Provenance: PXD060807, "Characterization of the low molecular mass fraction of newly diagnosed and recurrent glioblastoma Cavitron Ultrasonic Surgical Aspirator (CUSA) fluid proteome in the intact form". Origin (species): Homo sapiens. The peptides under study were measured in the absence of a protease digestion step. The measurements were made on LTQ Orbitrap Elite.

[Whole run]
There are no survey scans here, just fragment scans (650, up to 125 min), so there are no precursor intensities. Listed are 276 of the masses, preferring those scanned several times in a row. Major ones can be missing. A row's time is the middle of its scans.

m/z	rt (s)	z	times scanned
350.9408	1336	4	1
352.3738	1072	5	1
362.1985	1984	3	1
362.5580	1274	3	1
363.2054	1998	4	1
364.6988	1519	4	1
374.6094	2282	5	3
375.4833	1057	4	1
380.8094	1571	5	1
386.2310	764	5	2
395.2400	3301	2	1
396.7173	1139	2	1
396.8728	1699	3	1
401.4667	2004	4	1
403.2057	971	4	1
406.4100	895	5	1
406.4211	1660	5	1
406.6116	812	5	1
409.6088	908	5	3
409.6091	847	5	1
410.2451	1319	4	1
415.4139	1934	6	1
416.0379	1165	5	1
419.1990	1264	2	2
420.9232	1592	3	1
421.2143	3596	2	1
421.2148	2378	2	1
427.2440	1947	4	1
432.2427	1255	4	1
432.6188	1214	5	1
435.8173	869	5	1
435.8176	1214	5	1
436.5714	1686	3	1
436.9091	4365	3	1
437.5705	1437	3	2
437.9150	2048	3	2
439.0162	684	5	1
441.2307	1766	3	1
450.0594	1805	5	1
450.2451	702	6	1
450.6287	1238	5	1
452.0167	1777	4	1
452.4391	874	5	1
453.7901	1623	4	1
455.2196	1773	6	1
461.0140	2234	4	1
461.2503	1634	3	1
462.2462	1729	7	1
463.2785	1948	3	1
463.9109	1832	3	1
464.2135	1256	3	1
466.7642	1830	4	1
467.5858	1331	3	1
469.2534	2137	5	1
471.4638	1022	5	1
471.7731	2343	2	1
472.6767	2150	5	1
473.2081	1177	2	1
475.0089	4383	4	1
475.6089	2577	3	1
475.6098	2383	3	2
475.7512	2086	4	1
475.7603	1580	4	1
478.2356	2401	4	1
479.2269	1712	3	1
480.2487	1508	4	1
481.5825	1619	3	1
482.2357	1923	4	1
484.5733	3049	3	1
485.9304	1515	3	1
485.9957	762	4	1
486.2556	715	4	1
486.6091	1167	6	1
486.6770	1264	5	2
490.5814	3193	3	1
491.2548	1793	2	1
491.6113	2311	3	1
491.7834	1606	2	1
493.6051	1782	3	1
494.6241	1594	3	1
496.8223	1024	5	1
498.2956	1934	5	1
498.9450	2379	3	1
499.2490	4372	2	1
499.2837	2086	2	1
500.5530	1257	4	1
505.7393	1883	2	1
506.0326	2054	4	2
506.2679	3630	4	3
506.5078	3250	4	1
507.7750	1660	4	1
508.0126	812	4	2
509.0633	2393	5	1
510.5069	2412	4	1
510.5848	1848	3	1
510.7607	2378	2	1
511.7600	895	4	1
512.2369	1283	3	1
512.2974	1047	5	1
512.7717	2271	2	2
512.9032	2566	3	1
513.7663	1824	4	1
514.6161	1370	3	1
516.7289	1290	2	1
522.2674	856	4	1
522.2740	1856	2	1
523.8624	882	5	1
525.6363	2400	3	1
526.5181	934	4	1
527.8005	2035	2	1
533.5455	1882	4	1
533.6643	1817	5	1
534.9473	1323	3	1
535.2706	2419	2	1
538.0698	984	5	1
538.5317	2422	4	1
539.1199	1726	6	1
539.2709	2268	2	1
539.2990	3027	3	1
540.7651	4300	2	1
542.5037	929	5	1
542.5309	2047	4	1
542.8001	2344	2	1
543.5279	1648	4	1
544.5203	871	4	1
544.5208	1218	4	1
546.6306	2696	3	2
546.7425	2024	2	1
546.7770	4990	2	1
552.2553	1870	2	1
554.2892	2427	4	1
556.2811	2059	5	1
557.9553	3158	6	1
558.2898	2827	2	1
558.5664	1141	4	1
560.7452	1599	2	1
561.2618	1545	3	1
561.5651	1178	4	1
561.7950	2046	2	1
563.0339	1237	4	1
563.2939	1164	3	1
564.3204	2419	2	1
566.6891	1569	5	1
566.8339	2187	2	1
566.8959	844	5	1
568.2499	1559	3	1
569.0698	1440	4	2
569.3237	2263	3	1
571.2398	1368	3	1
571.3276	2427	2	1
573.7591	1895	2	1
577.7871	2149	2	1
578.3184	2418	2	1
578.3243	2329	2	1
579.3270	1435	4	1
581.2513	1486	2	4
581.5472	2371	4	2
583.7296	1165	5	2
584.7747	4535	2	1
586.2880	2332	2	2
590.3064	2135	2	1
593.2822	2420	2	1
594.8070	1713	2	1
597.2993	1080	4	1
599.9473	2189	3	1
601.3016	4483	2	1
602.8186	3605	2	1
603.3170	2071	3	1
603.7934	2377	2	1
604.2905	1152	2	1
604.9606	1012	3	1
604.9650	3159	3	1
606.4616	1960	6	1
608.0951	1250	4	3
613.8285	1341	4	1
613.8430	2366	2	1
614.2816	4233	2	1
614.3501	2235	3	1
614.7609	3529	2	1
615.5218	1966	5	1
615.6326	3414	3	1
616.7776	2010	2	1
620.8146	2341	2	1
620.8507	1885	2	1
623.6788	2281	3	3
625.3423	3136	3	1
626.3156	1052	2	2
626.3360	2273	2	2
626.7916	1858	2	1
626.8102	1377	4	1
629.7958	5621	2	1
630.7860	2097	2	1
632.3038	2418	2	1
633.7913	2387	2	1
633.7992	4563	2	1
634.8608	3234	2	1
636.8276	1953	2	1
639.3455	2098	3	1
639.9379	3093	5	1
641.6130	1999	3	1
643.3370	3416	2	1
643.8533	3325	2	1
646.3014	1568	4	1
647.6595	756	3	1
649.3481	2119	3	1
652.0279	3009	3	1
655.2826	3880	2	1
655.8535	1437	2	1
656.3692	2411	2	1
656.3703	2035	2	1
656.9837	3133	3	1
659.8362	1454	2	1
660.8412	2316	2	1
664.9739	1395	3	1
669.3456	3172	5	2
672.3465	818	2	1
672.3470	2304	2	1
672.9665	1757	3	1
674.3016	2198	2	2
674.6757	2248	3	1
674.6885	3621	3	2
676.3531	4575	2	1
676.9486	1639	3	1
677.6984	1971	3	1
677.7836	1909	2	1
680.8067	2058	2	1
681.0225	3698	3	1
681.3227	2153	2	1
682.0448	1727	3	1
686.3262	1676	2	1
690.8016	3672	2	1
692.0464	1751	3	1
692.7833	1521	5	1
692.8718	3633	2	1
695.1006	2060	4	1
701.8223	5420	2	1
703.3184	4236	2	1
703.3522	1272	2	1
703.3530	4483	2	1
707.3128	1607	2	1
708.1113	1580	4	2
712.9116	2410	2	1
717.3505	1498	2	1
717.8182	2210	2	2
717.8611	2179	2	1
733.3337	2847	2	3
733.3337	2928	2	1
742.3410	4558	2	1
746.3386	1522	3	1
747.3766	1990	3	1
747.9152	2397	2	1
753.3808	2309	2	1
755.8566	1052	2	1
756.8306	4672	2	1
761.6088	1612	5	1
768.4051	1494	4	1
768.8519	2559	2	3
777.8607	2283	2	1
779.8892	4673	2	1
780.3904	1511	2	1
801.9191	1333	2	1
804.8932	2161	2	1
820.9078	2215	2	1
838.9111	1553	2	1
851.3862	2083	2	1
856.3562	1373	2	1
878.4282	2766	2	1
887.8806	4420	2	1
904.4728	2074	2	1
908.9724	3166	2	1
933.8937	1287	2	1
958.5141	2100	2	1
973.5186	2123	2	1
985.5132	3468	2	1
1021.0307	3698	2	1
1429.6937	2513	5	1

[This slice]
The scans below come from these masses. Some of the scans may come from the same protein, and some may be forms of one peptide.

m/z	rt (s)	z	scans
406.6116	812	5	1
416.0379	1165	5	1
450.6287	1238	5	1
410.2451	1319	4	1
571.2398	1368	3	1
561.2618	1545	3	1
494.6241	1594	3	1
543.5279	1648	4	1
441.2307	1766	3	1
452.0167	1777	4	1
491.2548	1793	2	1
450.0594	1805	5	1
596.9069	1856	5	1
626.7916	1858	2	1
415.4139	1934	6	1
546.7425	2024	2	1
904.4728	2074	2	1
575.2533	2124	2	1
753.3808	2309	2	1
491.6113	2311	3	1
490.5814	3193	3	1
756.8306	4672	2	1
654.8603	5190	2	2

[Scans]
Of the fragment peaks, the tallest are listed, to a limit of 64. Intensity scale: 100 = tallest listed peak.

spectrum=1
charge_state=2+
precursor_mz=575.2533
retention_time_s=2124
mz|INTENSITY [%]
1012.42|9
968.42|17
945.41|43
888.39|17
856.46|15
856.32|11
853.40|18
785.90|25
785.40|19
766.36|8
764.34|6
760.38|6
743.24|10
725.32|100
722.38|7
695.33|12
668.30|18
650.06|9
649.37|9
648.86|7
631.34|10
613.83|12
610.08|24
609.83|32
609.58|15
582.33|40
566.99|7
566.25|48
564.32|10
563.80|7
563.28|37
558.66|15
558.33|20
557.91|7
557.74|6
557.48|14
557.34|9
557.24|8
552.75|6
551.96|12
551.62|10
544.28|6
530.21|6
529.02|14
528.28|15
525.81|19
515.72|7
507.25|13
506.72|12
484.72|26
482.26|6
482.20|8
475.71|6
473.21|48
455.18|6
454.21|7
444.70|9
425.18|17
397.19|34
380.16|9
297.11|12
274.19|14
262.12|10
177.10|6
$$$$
Peptide: GFGYGGRASDY 0.99
Source protein: Myelin basic protein (MBP, P02686)
Fragment assignments: y7 725.32 | y9++ 473.21 | precursor-H2O++ 566.25 | y9 945.41 | a4 397.19 | b10++ 484.72 | b9 853.40 | y6 668.30 | b4 425.18 | y8 888.39 | b10 968.42 | b7 695.33 | y2 297.11 | b3 262.12 | y8++ 444.70 | b8 766.36 | b5 482.20 | a5 454.21 | a2 177.10 | y4 455.18 | b10-H2O++ 475.71

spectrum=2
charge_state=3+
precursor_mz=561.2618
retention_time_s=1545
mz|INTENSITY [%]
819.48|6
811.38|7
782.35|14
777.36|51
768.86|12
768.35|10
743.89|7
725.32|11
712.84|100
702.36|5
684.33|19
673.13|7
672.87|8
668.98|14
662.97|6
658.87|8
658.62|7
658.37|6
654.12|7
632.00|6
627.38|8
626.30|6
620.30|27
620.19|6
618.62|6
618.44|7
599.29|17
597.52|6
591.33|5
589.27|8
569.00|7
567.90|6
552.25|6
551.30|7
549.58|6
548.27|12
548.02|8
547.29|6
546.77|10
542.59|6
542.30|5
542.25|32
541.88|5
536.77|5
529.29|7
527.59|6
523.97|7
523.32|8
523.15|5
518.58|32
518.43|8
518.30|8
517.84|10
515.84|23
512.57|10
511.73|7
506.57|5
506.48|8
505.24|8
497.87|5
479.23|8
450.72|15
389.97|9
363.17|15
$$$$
Peptide: GAEGQRPGFGYGGRASD 0.99
Source protein: Myelin basic protein (MBP, P02686)
Fragment assignments: y14++ 712.84 | y15++ 777.36 | y15+++ 518.58 | y11++ 542.25 | y12++ 620.30 | y13++ 684.33 | b6 599.29 | y7++ 363.17 | b9++ 450.72 | y8 782.35 | y15-H2O++ isotope 768.86 | y7 725.32 | y15-H2O++ 768.35 | y5 505.24 | b10++ 479.23 | b12++ 589.27 | b11-NH3++ 552.25

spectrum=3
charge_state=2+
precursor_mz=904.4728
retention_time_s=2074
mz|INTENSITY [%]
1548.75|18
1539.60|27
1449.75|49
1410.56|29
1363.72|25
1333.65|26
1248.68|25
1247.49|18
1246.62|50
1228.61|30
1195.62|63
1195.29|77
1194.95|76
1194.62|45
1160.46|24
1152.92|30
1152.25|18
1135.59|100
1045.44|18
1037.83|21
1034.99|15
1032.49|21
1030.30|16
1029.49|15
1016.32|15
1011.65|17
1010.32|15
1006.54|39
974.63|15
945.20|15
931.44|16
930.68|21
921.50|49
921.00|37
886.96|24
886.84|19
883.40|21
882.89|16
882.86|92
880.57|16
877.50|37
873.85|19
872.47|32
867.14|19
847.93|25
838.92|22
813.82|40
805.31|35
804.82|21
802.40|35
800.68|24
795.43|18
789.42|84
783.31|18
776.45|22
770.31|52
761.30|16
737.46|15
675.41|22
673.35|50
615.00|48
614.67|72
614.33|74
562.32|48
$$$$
Peptide: TEKSNIEETTISSQKI 0.99
Source protein: Alpha-internexin (INA, Q16352)
Fragment assignments: y10 1135.59 | y14++ 789.42 | b6 673.35 | b11 1246.62 | y13 1449.75 | y5 562.32 | y9 1006.54 | y8 877.50 | b7 802.40 | b11-H2O 1228.61 | b12 1333.65 | y11 1248.68 | y7 776.45 | y6 675.41 | b15++ 838.92 | b9 1032.49 | b14 1548.75 | b8 931.44

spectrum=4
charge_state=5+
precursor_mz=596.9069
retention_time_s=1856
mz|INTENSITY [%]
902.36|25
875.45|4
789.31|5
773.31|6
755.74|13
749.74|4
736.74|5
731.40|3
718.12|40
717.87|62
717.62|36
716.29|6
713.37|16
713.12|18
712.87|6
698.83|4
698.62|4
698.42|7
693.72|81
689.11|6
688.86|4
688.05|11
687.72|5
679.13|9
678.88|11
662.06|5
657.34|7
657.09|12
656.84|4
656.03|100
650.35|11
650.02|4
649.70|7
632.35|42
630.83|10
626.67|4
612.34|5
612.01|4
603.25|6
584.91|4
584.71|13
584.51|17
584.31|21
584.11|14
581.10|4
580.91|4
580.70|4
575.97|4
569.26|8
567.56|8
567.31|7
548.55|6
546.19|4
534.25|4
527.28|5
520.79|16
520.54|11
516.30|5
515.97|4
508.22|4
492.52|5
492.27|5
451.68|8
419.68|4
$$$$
Peptide: YIDEHELDALLKDLYEKNKKEM[+15.9949]NI 0.60
Source protein: Calretinin (CALB2, P22676), if the peptide is right
Fragment assignments: y16+++ 656.03 | y15+++ 632.35 | precursor-CH4SO^5 isotope 584.31 | precursor-CH4SO^5 2nd isotope 584.51 | y11++ 713.37 | precursor-CH4SO^5 584.11 | precursor-CH4SO^5 3rd isotope 584.71 | b11++ isotope 657.34 | b11++ 656.84 | b8++ 508.22

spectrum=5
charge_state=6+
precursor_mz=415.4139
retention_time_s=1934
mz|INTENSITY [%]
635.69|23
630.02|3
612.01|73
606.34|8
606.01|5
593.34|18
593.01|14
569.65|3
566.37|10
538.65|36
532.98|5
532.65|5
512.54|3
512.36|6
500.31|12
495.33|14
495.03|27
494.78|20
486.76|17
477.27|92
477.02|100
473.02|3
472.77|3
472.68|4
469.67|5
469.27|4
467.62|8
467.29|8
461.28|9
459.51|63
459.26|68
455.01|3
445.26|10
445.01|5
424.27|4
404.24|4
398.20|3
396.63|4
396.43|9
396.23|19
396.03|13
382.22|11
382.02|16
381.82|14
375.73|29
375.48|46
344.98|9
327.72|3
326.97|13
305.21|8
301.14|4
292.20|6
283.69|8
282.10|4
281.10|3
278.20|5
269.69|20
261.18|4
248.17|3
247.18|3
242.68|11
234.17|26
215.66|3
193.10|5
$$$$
Peptide: KKALAAAGYDVEKNNSRIKLGLK 0.45 or KKALAAAGYDVEKNNSRIKLGIK 0.45
Source protein: Histone H1.4 (H1-4, P10412) (or a close relative)
Fragment assignments for the first candidate: y16+++ 612.01 | y14+++ 538.65 | y17+++ 635.69 | y15+++ isotope 593.34 | b10-NH3++ 486.76 | y15+++ 593.01 | b5-NH3 495.33 | y13+++ 500.31 | b6-NH3 566.37 | y12+++ isotope 467.62 | y12+++ 467.29 | b6-NH3++ 283.69 | b5 512.36 | b6++ 292.20 | y11+++ 424.27 | b7++ 327.72 | y4++ 215.66 | b5-NH3++ 248.17

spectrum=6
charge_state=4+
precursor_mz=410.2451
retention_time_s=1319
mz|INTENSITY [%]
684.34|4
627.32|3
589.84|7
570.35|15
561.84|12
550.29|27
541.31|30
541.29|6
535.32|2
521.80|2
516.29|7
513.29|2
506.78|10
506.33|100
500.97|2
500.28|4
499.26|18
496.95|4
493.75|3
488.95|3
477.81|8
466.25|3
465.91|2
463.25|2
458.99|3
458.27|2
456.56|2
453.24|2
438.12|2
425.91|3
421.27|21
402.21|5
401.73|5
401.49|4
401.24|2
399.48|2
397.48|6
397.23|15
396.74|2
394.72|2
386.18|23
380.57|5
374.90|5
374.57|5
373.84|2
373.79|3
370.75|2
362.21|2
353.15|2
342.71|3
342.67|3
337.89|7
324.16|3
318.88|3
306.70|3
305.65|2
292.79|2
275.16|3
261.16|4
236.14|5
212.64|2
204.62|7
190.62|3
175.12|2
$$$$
Peptide: RDNIQGITKPAIRR 0.99
Source protein: Histone H4 (H4C1, P62805)
Fragment assignments: y9++ 506.33 | b3 386.18 | y7++ 421.27 | b4 499.26 | y10++ 570.35 | y10-NH3++ 561.84 | y8++ 477.81 | y9+++ 337.89 | y10+++ 380.57 | b6 684.34 | b6++ 342.67 | b5 627.32 | y8+++ 318.88 | y5++ 306.70 | y6++ 370.75 | y1 175.12 | b5-NH3++ 305.65

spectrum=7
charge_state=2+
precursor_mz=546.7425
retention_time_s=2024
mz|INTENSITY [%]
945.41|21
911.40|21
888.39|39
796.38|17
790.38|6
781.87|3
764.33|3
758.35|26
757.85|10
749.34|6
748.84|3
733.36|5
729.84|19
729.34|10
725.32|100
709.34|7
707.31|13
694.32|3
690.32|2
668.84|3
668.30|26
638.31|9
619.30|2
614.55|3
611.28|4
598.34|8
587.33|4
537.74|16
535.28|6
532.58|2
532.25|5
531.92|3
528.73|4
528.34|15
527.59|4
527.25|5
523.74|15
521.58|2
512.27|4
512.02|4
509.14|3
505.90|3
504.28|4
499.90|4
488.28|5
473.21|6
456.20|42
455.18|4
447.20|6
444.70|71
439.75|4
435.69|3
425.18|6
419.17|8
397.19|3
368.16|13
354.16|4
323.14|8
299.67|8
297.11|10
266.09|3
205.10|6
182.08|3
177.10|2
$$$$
Against scan 1, this peptide measures about 57.02 Da lighter. The peaks in common include scan 1's y2, y4, y6, y7, y8, y8++, y9 and y9++. Moved by the same mass: that scan's b3 to 205.10 (b2 here), b4 to 368.16 (b3 here), b5 to 425.18 (b4 here), b7 to 638.31 (b6 here), b8 to 709.34 (b7 here).
Peptide: FGYGGRASDY 0.99
Source protein: Myelin basic protein (MBP, P02686)
Fragment assignments: y7 725.32 | y8++ 444.70 | b9++ 456.20 | y8 888.39 | y6 668.30 | b9 911.40 | y9 945.41 | b8 796.38 | precursor-H2O++ 537.74 | b3 368.16 | y7-H2O 707.31 | y2 297.11 | b6 638.31 | b7 709.34 | y9++ 473.21 | b2 205.10 | b4 425.18 | b9-H2O++ 447.20 | y5 611.28 | y7-H2O++ 354.16 | y4 455.18 | a4 397.19 | y1 182.08 | y8-H2O++ 435.69 | a2 177.10

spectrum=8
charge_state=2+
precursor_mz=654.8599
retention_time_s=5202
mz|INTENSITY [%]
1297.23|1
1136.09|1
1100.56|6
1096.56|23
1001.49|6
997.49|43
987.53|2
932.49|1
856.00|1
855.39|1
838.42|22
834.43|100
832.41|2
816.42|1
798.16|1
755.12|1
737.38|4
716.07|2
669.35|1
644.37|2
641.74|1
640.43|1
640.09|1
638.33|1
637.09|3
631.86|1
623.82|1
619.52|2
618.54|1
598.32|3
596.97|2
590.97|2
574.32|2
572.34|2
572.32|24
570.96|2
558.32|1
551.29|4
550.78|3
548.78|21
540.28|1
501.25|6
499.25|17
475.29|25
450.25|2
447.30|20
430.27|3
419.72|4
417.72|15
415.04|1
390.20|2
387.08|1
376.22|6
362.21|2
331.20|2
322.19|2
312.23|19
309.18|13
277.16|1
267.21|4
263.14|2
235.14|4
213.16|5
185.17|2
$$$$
Peptide: no confident match

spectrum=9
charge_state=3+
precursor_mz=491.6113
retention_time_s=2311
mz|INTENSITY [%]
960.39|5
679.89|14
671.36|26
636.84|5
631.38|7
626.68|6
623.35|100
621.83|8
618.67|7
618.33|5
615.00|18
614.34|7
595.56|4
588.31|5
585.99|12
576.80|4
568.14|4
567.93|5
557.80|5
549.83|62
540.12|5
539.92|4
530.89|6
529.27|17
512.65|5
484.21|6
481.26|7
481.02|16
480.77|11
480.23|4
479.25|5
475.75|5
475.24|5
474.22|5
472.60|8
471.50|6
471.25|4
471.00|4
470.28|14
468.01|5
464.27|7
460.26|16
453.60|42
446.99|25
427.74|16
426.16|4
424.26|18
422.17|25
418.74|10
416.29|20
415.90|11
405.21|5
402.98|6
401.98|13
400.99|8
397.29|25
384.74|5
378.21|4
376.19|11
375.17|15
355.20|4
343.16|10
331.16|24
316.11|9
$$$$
Peptide: GGIM[+15.9949]LPEKSQGKVL 0.99
Source protein: 10 kDa heat shock protein, mitochondrial (HSPE1, P61604)
Fragment assignments: y11++ 623.35 | y10++ 549.83 | y12+++ 453.60 | b13++ 671.36 | y4 416.29 | b5-CH4SO 424.26 | b10++ 529.27 | b4 375.17 | y12++ 679.89 | precursor-CH4SO+++ 470.28 | y11+++ 415.90 | b12++ 621.83 | y13+++ 472.60 | y6 631.38 | int PEK 355.20

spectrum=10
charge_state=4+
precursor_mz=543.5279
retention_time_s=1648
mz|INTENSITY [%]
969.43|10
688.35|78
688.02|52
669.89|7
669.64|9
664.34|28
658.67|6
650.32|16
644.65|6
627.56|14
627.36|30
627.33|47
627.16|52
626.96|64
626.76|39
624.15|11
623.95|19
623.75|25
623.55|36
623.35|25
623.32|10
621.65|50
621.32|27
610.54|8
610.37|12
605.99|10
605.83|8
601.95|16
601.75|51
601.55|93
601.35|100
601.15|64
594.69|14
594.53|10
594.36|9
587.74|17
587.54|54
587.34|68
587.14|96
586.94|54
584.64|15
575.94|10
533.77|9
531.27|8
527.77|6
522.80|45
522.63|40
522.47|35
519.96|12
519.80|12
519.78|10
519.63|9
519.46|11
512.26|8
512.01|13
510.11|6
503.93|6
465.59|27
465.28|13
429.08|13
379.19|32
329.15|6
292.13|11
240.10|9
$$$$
Peptide: YQQLEDDKLSQKSSSSKLS 0.90
Source protein: Band 4.1-like protein 3 (EPB41L3, Q9Y2J2)
Fragment assignments: y17+++ 627.33 | y13+++ 465.59 | y16+++ 584.64 | b2 292.13 | y10++ 519.78 | y14+++ 503.93

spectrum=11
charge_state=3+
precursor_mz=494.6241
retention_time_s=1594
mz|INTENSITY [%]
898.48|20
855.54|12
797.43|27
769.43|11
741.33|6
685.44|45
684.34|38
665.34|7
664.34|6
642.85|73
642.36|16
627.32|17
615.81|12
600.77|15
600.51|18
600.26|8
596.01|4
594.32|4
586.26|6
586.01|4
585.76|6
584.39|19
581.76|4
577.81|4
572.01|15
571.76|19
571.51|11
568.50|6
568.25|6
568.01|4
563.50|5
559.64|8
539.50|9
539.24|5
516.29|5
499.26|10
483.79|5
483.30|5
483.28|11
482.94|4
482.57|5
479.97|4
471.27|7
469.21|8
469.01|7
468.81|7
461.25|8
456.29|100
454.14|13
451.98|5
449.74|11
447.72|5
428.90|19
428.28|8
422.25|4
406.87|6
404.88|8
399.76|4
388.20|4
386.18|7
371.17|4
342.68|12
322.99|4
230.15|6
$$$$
Against scan 6, this peptide measures about 156.10 Da lighter. Shared peaks include scan 6's b3, b4, b5, b6 and b6++. Shifted by that mass, divided by the ion's charge: that scan's y8++ to 399.76 (y7++ here), y9++ to 428.28 (y8++ here).
Peptide: RDNIQGITKPAIR 0.99
Source protein: Histone H4 (H4C1, P62805)
Fragment assignments: y4 456.29 | y6 685.44 | b6 684.34 | b7 797.43 | b8 898.48 | y5 584.39 | b5 627.32 | b6++ 342.68 | y8 855.54 | b8++ 449.74 | a7 769.43 | b4 499.26 | y8++ 428.28 | a4 471.27 | b3 386.18 | int TK 230.15 | y9-H2O++ 483.30 | y9-NH3++ 483.79 | y7++ 399.76

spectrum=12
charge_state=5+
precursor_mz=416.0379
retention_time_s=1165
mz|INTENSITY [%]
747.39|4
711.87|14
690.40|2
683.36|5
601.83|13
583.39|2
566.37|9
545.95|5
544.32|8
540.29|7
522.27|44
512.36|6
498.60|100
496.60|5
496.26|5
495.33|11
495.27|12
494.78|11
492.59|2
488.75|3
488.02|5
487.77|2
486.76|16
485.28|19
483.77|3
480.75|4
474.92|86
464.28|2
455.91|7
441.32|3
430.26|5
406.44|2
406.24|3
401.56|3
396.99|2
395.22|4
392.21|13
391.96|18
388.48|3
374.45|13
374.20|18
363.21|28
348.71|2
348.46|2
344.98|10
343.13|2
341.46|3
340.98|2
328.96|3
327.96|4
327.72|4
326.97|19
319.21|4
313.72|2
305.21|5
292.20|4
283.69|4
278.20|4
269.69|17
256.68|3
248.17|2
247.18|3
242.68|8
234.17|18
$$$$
Peptide: KKALAAAGYDVEKNNSRIK 0.99
Source protein: Histone H1.4 (H1-4, P10412) (or a close relative)
Fragment assignments: y13+++ 498.60 | y12+++ 474.92 | y14+++ 522.27 | y9+++ 363.21 | b10-NH3++ 486.76 | y12++ 711.87 | y10++ 601.83 | b10++ 495.27 | b5-NH3 495.33 | y8++ 494.78 | b6-NH3 566.37 | y9++ 544.32 | y11+++ 455.91 | b5 512.36 | y15+++ 545.95 | y7++ 430.26 | y11++ 683.36 | b6++ 292.20 | b6-NH3++ 283.69 | y13++ 747.39 | b7-NH3++ 319.21 | b7++ 327.72 | b5++ 256.68 | b4 441.32 | y10+++ 401.56 | b6 583.39 | b5-NH3++ 248.17

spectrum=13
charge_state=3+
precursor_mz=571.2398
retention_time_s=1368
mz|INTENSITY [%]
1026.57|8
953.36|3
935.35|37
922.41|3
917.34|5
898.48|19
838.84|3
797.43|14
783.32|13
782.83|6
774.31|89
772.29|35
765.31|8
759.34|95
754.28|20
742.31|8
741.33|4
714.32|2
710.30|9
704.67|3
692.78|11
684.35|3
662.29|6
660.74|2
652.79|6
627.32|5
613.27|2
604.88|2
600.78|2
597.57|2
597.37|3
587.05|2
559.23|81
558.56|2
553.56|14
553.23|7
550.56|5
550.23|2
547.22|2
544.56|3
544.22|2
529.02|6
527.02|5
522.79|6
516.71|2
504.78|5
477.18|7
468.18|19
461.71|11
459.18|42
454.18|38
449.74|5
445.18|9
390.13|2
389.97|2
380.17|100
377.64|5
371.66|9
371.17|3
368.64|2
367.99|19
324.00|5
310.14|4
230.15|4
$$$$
Peptide: EYDGHSTYPSHQYQ 0.99
Source protein: Flavin reductase (NADPH) (BLVRB, P30043)
Fragment assignments: y6++ 380.17 | y6 759.34 | b13-H2O++ 774.31 | b8-H2O 935.35 | b7-H2O 772.29 | b8-H2O++ 468.18 | b13++ 783.32 | y7++ 461.71 | b12-H2O++ 692.78 | y6-NH3++ 371.66 | y12++ 710.30 | y6-NH3 742.31 | b8++ 477.18 | y13-H2O++ 782.83 | y11++ 652.79 | y5 662.29 | y2 310.14 | y6-H2O 741.33 | b8 953.36 | y6-H2O++ 371.17 | y7 922.41 | int PSHQY 613.27 | b9-H2O++ 516.71 | b3-H2O 390.13

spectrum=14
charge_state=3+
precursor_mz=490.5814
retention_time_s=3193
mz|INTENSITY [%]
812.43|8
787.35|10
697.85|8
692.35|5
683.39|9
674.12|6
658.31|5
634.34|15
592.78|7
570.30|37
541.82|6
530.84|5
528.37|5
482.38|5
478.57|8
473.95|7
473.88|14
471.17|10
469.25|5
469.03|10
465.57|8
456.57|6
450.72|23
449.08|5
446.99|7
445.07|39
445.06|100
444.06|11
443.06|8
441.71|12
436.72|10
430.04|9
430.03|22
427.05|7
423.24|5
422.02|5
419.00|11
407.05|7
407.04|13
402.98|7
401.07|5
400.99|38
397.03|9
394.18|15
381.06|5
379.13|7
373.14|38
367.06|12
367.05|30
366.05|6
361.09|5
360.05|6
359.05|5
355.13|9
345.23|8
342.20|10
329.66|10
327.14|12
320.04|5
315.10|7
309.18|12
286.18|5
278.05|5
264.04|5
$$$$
Peptide: SDKTPEELFHPLG 0.99
Source protein: Solute carrier family 2, facilitated glucose transporter member 1 (SLC2A1, P11166)
Fragment assignments: y5 570.30 | b8++ 450.72 | y11++ 634.34 | b7++ 394.18 | b8-H2O++ 441.71 | y6++ 342.20 | b6++ 329.66 | b7 787.35 | y6 683.39 | y7 812.43 | b12++ 697.85 | b10++ 592.78 | b6 658.31 | y4 423.24 | y3 286.18

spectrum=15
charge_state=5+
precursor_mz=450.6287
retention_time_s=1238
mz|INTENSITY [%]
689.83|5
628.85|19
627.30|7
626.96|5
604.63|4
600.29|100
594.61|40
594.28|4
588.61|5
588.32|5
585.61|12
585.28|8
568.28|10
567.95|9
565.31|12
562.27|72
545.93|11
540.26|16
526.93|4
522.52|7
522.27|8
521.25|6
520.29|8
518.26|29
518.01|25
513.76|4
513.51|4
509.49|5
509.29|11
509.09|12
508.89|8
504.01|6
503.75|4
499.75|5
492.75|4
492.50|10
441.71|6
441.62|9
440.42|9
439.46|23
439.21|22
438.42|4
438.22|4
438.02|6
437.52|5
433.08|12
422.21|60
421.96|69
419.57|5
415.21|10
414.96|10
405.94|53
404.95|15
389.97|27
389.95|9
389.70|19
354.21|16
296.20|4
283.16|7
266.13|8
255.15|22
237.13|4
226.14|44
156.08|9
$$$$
Peptide: YGSLPQKSHGRTQDENPVVH 0.90
Source protein: Myelin basic protein (MBP, P02686)
Fragment assignments: b16+++ 600.29 | b15+++ 562.27 | y4++ 226.14 | b5 518.26 | y2 255.15 | y3 354.21 | y5 565.31 | y1 156.08 | y5++ 283.16 | int SHGR 438.22 | int PVV 296.20 | y2-H2O 237.13

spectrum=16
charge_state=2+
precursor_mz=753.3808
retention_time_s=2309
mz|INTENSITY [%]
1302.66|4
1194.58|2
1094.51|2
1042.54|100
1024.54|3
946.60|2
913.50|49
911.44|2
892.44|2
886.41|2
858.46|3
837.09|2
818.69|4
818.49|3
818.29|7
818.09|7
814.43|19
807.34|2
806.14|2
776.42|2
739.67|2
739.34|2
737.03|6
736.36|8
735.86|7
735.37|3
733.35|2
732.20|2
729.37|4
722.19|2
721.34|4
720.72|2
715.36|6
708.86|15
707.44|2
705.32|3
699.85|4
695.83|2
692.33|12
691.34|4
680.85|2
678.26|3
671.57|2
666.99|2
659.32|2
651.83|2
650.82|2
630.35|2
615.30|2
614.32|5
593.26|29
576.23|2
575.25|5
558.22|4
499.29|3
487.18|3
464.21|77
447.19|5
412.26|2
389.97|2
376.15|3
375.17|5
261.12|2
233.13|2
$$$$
Peptide: SPKVSDTVVEPYNA 0.99
Source protein: Tubulin beta-4A chain (TUBB4A, P04350) (or a close relative)
Fragment assignments: b10 1042.54 | y4 464.21 | b9 913.50 | y5 593.26 | b8 814.43 | b13++ 708.86 | y6 692.33 | b7 715.36 | b6 614.32 | y4-NH3 447.19 | int PYN 375.17 | y5-H2O 575.25 | b12 1302.66 | b13-H2O++ 699.85 | b5 499.29 | b10-H2O 1024.54 | int PY-CO 233.13 | b4 412.26 | y8 892.44 | b12++ 651.83 | y10 1094.51 | int PY 261.12 | y5-NH3 576.23

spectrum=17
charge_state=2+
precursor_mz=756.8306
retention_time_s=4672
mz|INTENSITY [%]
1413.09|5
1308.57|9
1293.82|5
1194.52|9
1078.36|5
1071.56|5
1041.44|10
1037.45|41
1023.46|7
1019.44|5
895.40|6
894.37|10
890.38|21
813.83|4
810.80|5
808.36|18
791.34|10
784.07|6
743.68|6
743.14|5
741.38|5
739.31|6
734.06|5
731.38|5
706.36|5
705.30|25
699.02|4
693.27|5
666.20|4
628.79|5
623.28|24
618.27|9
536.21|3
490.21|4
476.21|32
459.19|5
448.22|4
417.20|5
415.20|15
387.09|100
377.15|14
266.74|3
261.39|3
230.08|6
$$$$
Peptide: DNFVFGQSGAGNNW 0.99
Source protein: Tubulin beta-4A chain (TUBB4A, P04350) (or a close relative)
Fragment assignments: y10 1037.45 | b4 476.21 | y7 705.30 | b5 623.28 | y9 890.38 | b7 808.36 | b3 377.15 | b7-NH3 791.34 | b13 1308.57 | b12 1194.52 | y6 618.27 | b10 1023.46 | b8 895.40 | b2 230.08 | b4-NH3 459.19 | y10-H2O 1019.44 | y4 490.21 | a4 448.22

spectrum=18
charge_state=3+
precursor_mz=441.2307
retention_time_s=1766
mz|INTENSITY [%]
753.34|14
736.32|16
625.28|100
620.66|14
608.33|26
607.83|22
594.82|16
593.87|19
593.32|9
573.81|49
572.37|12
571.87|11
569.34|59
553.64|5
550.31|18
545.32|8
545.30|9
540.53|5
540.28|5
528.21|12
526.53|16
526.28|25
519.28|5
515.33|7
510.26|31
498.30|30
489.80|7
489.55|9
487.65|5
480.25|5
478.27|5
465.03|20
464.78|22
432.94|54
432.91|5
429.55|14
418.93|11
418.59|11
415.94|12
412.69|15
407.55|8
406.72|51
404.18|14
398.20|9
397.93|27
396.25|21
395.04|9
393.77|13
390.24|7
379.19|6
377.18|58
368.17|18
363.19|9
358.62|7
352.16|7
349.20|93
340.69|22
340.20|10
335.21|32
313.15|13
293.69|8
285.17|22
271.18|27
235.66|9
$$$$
Peptide: VREIAQDFKTD 0.99
Source protein: Histone H3.3 (H3-3A, P84243) (or a close relative)
Fragment assignments: y5 625.28 | b6++ 349.20 | b5 569.34 | y6++ 377.18 | b7++ 406.72 | y4 510.26 | b4 498.30 | b5++ 285.17 | b6-NH3++ 340.69 | y6-H2O++ 368.17 | y6-NH3 736.32 | b10++ 594.82 | y7++ 412.69 | y6 753.34 | y7-NH3++ 404.18 | y5++ 313.15 | b6-H2O++ 340.20 | b7-NH3++ 398.20 | y3 363.19 | b8++ 480.25

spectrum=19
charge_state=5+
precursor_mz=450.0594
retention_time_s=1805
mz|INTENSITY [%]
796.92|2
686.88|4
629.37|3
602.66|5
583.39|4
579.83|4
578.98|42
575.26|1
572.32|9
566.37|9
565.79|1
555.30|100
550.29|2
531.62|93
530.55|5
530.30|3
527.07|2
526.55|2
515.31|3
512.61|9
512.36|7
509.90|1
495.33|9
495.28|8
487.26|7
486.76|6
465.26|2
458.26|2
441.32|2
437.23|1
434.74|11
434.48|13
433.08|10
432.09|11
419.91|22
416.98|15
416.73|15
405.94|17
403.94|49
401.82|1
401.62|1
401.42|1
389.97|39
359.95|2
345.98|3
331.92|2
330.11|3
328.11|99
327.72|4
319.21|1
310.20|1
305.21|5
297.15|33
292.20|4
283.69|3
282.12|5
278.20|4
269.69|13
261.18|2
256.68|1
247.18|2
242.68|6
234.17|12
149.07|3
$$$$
Relative to scan 12, the neutral mass is about 170.11 Da heavier. Recurring here: scan 12's b4, b5, b5++, b6, b6++, b7++ and b10++. Shifted by that mass, divided by the ion's charge: scan 12's y7++ to 515.31 (y9++ here), y8++ to 579.83 (y10++ here), y9++ to 629.37 (y11++ here), y9+++ to 419.91 (y11+++ here), y10++ to 686.88 (y12++ here).
Peptide: KKALAAAGYDVEKNNSRIKLG 0.99
Source protein: Histone H1.4 (H1-4, P10412) (or a close relative)
Fragment assignments: y15+++ 555.30 | y14+++ 531.62 | y16+++ 578.98 | y11+++ 419.91 | b5-NH3 495.33 | b6-NH3 566.37 | y13+++ 512.61 | b10++ 495.28 | b5 512.36 | b10-NH3++ isotope 487.26 | b10-NH3++ 486.76 | y17+++ 602.66 | y10++ 579.83 | y12++ 686.88 | b6++ 292.20 | b7++ 327.72 | b6 583.39 | y9++ 515.31 | y11++ 629.37 | b6-NH3++ 283.69 | y12+++ 458.26 | y14++ 796.92 | b4 441.32 | b5++ 256.68 | b7-NH3++ 319.21

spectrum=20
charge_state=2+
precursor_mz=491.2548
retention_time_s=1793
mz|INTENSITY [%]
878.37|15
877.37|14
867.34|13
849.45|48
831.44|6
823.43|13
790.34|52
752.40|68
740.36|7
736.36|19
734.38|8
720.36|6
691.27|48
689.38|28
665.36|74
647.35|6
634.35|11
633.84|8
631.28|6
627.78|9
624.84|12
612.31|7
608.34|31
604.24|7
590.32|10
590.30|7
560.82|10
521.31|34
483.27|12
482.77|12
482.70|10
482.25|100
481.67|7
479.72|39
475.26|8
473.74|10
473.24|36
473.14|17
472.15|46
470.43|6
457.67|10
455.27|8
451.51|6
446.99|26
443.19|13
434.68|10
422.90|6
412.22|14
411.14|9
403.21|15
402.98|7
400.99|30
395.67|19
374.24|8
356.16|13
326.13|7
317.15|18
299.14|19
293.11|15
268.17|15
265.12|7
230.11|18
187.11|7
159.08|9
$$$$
Peptide: ASASGGFGTKV 0.90
Fragment assignments: precursor-H2O++ 482.25 | y7 665.36 | y8 752.40 | y6 608.34 | b4-H2O 299.14 | b3 230.11 | b4 317.15 | y9-H2O++ 403.21 | y9++ 412.22 | y9 823.43 | b5-H2O 356.16 | b2 159.08 | y8-H2O 734.38 | y7-H2O 647.35

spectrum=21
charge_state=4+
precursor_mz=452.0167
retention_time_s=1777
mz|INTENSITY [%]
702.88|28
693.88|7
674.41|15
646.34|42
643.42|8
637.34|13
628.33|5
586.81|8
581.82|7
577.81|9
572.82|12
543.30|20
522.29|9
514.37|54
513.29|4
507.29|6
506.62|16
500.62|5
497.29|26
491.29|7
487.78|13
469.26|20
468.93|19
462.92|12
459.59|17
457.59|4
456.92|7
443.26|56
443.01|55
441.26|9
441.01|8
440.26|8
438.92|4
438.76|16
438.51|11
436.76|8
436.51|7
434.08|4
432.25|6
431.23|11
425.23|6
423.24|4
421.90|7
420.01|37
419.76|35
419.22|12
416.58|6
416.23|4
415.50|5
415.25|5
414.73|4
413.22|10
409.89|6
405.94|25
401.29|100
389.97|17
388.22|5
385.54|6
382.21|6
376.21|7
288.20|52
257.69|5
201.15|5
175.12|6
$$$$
Peptide: EIRRYQKSTELLIR 0.90
Source protein: Histone H3.3 (H3-3A, P84243) (or a close relative)
Fragment assignments: y3 401.29 | y4 514.37 | y2 288.20 | b10++ 646.34 | y13++++ isotope 420.01 | y13++++ 419.76 | b11++ 702.88 | b11+++ isotope 469.26 | b11+++ 468.93 | b12+++ 506.62 | b7++ 487.78 | b10-H2O++ 637.34 | b9-H2O++ 572.82 | b10+++ 431.23 | b8-H2O++ 522.29 | y5 643.42 | b9++ 581.82 | b11-H2O++ 693.88 | b3-NH3 382.21 | y1 175.12 | b9+++ 388.22 | y4++ 257.69 | y3++ 201.15 | b6-H2O++ 414.73

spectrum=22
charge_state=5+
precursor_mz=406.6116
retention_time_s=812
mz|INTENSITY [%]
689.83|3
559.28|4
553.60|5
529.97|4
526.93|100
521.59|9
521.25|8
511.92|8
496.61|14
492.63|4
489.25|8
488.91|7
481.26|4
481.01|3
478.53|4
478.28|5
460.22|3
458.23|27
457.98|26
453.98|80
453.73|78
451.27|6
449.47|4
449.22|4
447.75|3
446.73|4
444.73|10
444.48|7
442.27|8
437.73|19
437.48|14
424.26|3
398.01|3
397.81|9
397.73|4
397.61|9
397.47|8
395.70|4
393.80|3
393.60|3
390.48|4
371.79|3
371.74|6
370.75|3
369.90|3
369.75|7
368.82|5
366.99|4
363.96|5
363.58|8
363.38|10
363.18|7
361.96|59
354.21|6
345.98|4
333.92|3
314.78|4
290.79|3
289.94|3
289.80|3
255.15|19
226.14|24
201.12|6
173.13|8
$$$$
Compared with scan 15, the neutral mass is about 220.09 Da lighter. Shared peaks include that scan's y2, y3 and y4++. Shifted by that mass, divided by the ion's charge: that scan's b15+++ to 488.91 (b13+++ here), b16+++ to 526.93 (b14+++ here).
Peptide: SLPQKSHGRTQDENPVVH 0.90
Source protein: Myelin basic protein (MBP, P02686)
Fragment assignments: b14+++ 526.93 | y4++ 226.14 | y2 255.15 | a2 173.13 | b13+++ isotope 489.25 | b13+++ 488.91 | y4 451.27 | b2 201.12 | y3 354.21 | b15+++ 559.28 | y8-H2O++ 460.22

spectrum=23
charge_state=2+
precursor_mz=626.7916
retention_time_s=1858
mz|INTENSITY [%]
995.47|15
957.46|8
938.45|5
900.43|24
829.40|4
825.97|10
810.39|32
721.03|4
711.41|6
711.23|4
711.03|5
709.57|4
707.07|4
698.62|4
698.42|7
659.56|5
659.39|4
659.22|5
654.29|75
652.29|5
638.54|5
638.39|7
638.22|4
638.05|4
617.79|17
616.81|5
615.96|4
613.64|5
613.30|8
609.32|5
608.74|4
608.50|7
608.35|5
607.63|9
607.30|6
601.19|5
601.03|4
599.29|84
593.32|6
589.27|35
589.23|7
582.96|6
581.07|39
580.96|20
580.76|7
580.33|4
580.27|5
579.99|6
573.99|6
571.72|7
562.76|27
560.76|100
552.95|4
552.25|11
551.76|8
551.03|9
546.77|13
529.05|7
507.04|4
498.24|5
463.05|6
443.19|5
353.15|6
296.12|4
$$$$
Against scan 2, the neutral mass is about 429.19 Da lighter. Recurring here: that scan's b6 and b12++. Shifted by that mass, divided by the ion's charge: scan 2's y7 to 296.12 (y3 here), y8 to 353.15 (y4 here), y14++ to 498.24 (y10++ here), y15++ to 562.76 (y11++ here).
Peptide: GAEGQRPGFGYGG 0.99
Source protein: Myelin basic protein (MBP, P02686)
Fragment assignments: b11++ 560.76 | b6 599.29 | y7 654.29 | b12++ 589.27 | y8 810.39 | y11++ 562.76 | b9 900.43 | precursor-H2O++ 617.79 | y10 995.47 | b11-NH3++ 552.25 | b11-H2O++ 551.76 | b10 957.46 | b12-NH3++ 580.76 | y4 353.15 | y10++ 498.24 | b12-H2O++ 580.27 | y9 938.45 | b5 443.19 | y3 296.12

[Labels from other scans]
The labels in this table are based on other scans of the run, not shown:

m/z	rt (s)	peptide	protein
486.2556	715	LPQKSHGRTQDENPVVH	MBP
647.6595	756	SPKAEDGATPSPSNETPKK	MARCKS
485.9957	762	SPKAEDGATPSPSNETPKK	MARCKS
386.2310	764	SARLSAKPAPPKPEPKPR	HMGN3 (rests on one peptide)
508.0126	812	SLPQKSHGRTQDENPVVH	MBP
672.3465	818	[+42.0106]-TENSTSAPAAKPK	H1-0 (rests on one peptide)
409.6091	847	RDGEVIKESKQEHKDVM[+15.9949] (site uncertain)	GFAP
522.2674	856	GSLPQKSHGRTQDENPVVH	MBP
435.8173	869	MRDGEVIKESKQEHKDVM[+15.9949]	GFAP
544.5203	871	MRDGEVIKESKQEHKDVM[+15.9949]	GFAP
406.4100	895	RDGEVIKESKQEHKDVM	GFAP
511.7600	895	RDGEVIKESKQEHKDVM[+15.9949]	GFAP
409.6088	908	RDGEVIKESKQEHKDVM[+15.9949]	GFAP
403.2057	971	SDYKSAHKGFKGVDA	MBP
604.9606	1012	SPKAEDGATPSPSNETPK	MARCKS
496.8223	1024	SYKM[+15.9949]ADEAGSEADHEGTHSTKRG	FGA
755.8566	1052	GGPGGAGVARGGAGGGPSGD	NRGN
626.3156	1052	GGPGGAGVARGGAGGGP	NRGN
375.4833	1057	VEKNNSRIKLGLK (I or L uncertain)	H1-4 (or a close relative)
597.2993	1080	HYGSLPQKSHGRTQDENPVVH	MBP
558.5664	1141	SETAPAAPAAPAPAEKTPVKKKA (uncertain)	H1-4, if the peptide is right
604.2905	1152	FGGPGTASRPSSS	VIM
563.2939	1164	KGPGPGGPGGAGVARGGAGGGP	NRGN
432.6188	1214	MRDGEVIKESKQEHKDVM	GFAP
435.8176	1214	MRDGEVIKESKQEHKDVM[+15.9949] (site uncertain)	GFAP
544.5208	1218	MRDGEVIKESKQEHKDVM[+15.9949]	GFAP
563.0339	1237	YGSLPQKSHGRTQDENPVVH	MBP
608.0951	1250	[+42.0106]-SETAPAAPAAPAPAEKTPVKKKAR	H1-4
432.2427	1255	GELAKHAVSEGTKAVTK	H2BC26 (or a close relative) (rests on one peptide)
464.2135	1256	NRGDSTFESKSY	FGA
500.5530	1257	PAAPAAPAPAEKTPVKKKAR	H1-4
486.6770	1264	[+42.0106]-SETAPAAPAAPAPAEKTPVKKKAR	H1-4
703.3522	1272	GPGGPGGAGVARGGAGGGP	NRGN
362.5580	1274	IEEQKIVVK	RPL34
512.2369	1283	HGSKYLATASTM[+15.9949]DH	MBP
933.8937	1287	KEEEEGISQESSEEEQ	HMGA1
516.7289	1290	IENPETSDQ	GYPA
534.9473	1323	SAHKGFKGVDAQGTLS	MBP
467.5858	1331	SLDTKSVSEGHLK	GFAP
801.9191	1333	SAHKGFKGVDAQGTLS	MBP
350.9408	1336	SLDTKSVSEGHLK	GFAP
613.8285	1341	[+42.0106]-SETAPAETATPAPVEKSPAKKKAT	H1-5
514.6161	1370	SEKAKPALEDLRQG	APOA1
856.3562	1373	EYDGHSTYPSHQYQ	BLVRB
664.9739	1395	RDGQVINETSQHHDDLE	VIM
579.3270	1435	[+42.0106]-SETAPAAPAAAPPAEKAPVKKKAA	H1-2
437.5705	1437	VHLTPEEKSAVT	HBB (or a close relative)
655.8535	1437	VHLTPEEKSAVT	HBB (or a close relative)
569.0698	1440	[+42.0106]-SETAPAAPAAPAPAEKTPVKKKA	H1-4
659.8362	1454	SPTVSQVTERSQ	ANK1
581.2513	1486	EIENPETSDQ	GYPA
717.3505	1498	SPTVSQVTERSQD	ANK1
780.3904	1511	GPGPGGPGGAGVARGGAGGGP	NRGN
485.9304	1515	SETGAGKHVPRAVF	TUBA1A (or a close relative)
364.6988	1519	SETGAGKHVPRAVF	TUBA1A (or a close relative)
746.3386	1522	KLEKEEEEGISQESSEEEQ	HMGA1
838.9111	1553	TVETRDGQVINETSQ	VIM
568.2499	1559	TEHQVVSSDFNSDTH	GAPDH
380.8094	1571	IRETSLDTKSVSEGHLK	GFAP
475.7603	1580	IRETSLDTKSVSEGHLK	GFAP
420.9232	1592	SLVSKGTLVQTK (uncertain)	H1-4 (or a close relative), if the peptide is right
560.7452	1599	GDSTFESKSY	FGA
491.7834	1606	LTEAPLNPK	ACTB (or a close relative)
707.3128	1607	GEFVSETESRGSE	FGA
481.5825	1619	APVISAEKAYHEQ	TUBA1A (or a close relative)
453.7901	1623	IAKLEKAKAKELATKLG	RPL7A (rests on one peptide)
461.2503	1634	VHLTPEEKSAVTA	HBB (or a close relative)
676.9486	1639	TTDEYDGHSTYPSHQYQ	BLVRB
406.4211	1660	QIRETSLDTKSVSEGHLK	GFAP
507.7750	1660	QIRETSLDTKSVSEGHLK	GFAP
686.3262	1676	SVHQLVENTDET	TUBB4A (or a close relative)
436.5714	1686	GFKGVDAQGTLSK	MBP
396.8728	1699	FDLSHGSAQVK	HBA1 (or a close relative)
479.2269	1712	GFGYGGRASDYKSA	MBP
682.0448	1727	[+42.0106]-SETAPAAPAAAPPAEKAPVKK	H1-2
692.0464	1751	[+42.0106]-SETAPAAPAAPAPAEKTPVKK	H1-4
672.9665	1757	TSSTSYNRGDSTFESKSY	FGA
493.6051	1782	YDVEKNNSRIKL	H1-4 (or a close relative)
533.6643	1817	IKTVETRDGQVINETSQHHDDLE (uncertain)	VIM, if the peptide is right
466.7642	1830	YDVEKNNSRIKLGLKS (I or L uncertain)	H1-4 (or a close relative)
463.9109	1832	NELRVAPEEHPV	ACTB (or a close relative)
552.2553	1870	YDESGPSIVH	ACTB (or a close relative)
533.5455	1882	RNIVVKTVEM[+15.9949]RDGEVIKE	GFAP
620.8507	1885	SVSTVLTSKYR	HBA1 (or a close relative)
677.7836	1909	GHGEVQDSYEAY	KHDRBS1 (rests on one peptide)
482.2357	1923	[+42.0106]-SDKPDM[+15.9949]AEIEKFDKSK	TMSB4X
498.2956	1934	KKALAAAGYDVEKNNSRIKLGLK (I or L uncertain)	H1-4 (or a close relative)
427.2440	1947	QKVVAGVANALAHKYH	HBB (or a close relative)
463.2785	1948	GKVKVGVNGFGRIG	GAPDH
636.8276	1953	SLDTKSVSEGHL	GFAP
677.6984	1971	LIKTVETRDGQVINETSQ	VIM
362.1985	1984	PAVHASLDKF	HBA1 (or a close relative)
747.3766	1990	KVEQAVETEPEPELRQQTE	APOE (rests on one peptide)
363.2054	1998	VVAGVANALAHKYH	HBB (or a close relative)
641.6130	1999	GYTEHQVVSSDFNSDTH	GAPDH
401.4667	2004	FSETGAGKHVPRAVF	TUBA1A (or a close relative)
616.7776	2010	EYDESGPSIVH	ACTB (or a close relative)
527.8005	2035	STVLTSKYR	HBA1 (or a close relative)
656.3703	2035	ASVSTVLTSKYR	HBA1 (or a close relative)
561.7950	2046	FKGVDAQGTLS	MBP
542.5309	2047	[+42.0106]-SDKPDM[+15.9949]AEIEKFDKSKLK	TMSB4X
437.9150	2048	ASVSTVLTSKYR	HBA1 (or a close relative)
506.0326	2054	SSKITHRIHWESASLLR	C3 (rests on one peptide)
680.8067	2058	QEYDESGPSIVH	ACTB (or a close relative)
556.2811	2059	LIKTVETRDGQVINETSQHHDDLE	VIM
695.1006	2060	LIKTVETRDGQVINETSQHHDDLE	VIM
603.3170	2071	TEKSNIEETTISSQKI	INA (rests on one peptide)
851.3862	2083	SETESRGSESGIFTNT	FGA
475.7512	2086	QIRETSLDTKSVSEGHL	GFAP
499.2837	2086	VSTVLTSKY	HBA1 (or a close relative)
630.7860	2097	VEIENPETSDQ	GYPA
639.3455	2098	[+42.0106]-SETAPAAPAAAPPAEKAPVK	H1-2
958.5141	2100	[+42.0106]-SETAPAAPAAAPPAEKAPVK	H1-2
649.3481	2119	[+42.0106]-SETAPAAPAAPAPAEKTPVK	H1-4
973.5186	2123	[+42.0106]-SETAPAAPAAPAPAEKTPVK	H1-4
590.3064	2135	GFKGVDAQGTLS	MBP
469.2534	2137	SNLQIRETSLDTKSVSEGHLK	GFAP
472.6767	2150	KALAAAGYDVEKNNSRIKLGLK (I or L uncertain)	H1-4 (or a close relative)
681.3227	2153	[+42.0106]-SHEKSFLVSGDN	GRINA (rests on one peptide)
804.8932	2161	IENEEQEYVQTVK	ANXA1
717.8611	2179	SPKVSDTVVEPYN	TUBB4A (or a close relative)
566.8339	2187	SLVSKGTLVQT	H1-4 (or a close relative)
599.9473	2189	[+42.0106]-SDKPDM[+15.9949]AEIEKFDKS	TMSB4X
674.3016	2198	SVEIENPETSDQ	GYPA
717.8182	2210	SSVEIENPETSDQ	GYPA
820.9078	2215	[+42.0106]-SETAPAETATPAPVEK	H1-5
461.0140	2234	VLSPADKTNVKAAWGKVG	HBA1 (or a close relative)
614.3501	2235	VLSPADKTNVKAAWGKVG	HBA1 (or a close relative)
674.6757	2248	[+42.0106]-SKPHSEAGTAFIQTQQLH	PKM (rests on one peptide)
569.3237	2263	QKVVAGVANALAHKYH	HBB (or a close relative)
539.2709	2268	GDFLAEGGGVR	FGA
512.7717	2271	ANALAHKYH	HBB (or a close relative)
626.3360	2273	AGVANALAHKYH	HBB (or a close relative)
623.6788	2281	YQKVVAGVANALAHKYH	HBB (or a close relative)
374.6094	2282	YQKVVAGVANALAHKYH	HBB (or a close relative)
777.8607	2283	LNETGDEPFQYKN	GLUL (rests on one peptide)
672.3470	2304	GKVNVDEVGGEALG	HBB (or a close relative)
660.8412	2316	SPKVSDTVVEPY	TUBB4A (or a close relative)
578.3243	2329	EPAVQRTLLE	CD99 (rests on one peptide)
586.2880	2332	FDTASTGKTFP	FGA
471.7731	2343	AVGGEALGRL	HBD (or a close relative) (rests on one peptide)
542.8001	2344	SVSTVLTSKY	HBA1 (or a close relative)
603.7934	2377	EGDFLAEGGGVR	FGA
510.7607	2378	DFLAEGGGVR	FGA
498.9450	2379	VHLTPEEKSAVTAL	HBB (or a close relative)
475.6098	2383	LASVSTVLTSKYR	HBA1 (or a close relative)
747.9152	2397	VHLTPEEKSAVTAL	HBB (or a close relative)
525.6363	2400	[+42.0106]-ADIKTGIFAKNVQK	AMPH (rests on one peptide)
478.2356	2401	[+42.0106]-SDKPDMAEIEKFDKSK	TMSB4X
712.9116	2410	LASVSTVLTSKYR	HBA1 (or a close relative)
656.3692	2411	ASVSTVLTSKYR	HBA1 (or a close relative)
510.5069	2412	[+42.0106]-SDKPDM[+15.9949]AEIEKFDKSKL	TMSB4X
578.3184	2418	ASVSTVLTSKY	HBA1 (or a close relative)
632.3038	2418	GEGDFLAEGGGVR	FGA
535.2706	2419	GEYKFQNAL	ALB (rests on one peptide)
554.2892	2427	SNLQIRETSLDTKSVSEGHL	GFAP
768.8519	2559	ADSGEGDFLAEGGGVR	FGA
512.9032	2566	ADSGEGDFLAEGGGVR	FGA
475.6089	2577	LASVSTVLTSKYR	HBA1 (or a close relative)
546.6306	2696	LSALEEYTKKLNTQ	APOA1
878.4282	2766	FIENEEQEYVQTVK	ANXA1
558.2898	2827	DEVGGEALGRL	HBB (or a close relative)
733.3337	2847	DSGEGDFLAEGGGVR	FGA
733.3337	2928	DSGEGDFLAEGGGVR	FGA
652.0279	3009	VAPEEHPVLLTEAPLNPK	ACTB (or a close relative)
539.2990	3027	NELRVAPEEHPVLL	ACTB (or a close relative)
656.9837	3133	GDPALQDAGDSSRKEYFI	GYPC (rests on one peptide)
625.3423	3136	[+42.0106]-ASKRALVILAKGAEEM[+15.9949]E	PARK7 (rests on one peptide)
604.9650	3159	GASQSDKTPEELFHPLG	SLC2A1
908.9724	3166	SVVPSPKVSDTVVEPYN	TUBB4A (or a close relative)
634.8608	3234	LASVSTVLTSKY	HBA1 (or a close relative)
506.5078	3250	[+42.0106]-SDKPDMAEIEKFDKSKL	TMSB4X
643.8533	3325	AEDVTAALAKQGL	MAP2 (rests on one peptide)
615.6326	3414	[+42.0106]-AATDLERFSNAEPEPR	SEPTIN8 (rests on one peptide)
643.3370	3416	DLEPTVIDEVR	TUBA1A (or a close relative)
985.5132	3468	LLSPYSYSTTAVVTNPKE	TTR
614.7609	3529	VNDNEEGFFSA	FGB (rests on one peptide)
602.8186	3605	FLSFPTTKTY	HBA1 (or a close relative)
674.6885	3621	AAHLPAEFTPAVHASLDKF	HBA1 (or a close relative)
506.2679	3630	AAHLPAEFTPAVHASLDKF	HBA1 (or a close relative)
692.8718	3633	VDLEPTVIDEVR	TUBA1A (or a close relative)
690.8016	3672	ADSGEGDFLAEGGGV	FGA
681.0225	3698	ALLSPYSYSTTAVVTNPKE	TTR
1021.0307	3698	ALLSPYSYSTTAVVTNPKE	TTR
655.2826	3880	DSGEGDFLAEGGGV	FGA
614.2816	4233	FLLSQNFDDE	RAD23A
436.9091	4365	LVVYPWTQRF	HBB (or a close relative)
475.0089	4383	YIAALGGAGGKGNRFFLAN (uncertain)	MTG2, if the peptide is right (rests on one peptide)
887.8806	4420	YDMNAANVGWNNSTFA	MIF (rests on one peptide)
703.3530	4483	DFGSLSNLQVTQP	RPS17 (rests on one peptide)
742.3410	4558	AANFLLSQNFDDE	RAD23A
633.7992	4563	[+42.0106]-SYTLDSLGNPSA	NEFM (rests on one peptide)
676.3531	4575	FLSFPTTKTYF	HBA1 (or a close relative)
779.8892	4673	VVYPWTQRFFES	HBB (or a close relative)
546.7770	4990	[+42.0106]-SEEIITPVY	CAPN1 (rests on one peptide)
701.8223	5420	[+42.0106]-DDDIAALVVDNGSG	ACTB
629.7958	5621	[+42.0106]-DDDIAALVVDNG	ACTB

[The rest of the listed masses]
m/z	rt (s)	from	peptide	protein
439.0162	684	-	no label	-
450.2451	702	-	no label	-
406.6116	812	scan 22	SLPQKSHGRTQDENPVVH	MBP
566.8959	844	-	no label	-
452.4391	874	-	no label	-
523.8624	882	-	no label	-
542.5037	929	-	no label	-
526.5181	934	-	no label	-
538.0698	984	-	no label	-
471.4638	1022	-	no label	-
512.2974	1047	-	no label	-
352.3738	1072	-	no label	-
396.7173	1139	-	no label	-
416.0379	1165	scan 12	KKALAAAGYDVEKNNSRIK	H1-4 (or a close relative)
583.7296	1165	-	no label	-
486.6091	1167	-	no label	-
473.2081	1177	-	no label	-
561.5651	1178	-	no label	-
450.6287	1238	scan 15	YGSLPQKSHGRTQDENPVVH	MBP
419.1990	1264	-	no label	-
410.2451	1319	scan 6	RDNIQGITKPAIRR	H4C1
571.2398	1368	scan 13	EYDGHSTYPSHQYQ	BLVRB
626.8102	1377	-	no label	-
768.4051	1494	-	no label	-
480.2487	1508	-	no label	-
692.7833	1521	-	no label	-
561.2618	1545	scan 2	GAEGQRPGFGYGGRASD	MBP
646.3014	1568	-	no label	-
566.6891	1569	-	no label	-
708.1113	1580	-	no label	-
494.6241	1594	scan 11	RDNIQGITKPAIR	H4C1
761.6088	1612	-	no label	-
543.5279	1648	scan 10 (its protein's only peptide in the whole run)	YQQLEDDKLSQKSSSSKLS	EPB41L3 (rests on one peptide)
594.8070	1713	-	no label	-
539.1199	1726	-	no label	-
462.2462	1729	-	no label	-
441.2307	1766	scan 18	VREIAQDFKTD	H3-3A (or a close relative)
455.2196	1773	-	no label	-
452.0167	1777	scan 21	EIRRYQKSTELLIR	H3-3A (or a close relative)
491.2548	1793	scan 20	ASASGGFGTKV	-
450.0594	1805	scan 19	KKALAAAGYDVEKNNSRIKLG	H1-4 (or a close relative)
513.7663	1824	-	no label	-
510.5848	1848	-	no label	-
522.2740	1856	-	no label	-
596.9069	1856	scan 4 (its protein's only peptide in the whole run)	YIDEHELDALLKDLYEKNKKEM[+15.9949]NI (uncertain)	CALB2, if the peptide is right (rests on one peptide)
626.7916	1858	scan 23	GAEGQRPGFGYGG	MBP
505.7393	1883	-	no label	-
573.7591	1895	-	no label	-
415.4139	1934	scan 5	KKALAAAGYDVEKNNSRIKLGLK (I or L uncertain)	H1-4 (or a close relative)
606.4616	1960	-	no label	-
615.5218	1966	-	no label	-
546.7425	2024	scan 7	FGYGGRASDY	MBP
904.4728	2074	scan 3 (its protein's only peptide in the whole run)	TEKSNIEETTISSQKI	INA (rests on one peptide)
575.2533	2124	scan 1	GFGYGGRASDY	MBP
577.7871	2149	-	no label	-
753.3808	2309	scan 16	SPKVSDTVVEPYNA	TUBB4A (or a close relative)
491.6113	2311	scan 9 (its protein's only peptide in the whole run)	GGIM[+15.9949]LPEKSQGKVL	HSPE1 (rests on one peptide)
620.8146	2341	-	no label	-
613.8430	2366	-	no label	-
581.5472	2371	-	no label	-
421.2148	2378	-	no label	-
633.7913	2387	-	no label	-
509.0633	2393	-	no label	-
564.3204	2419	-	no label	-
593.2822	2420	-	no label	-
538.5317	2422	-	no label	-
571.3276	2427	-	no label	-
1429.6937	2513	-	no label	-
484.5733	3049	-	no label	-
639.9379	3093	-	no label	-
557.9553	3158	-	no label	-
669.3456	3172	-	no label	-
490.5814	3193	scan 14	SDKTPEELFHPLG	SLC2A1
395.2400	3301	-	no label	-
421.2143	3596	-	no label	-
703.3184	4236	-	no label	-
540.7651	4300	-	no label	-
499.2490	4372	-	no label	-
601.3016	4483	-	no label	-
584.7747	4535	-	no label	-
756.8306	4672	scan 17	DNFVFGQSGAGNNW	TUBB4A (or a close relative)
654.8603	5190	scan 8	no label	-

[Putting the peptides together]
- Scans 1, 2, 7, 15, 22 and 23: 6 peptides of Myelin basic protein (MBP, P02686). These scans cover residues 203-222 and 251-268 of its 304 residues.
- Scans 5, 12 and 19: 3 peptides of Histone H1.4 (H1-4, P10412). These scans cover residues 63-85 of its 219 residues. Each could also come from a close relative.
- Scans 6 and 11: 2 peptides of Histone H4 (H4C1, P62805). These scans cover residues 24-37 of its 103 residues.
- Scans 16 and 17: 2 peptides of Tubulin beta-4A chain (TUBB4A, P04350). These scans cover residues 88-101 and 172-185 of its 444 residues. Each could also come from a close relative.
- Scans 18 and 21: 2 peptides of Histone H3.3 (H3-3A, P84243). These scans cover residues 51-64 and 72-82 of its 136 residues. Each could also come from a close relative.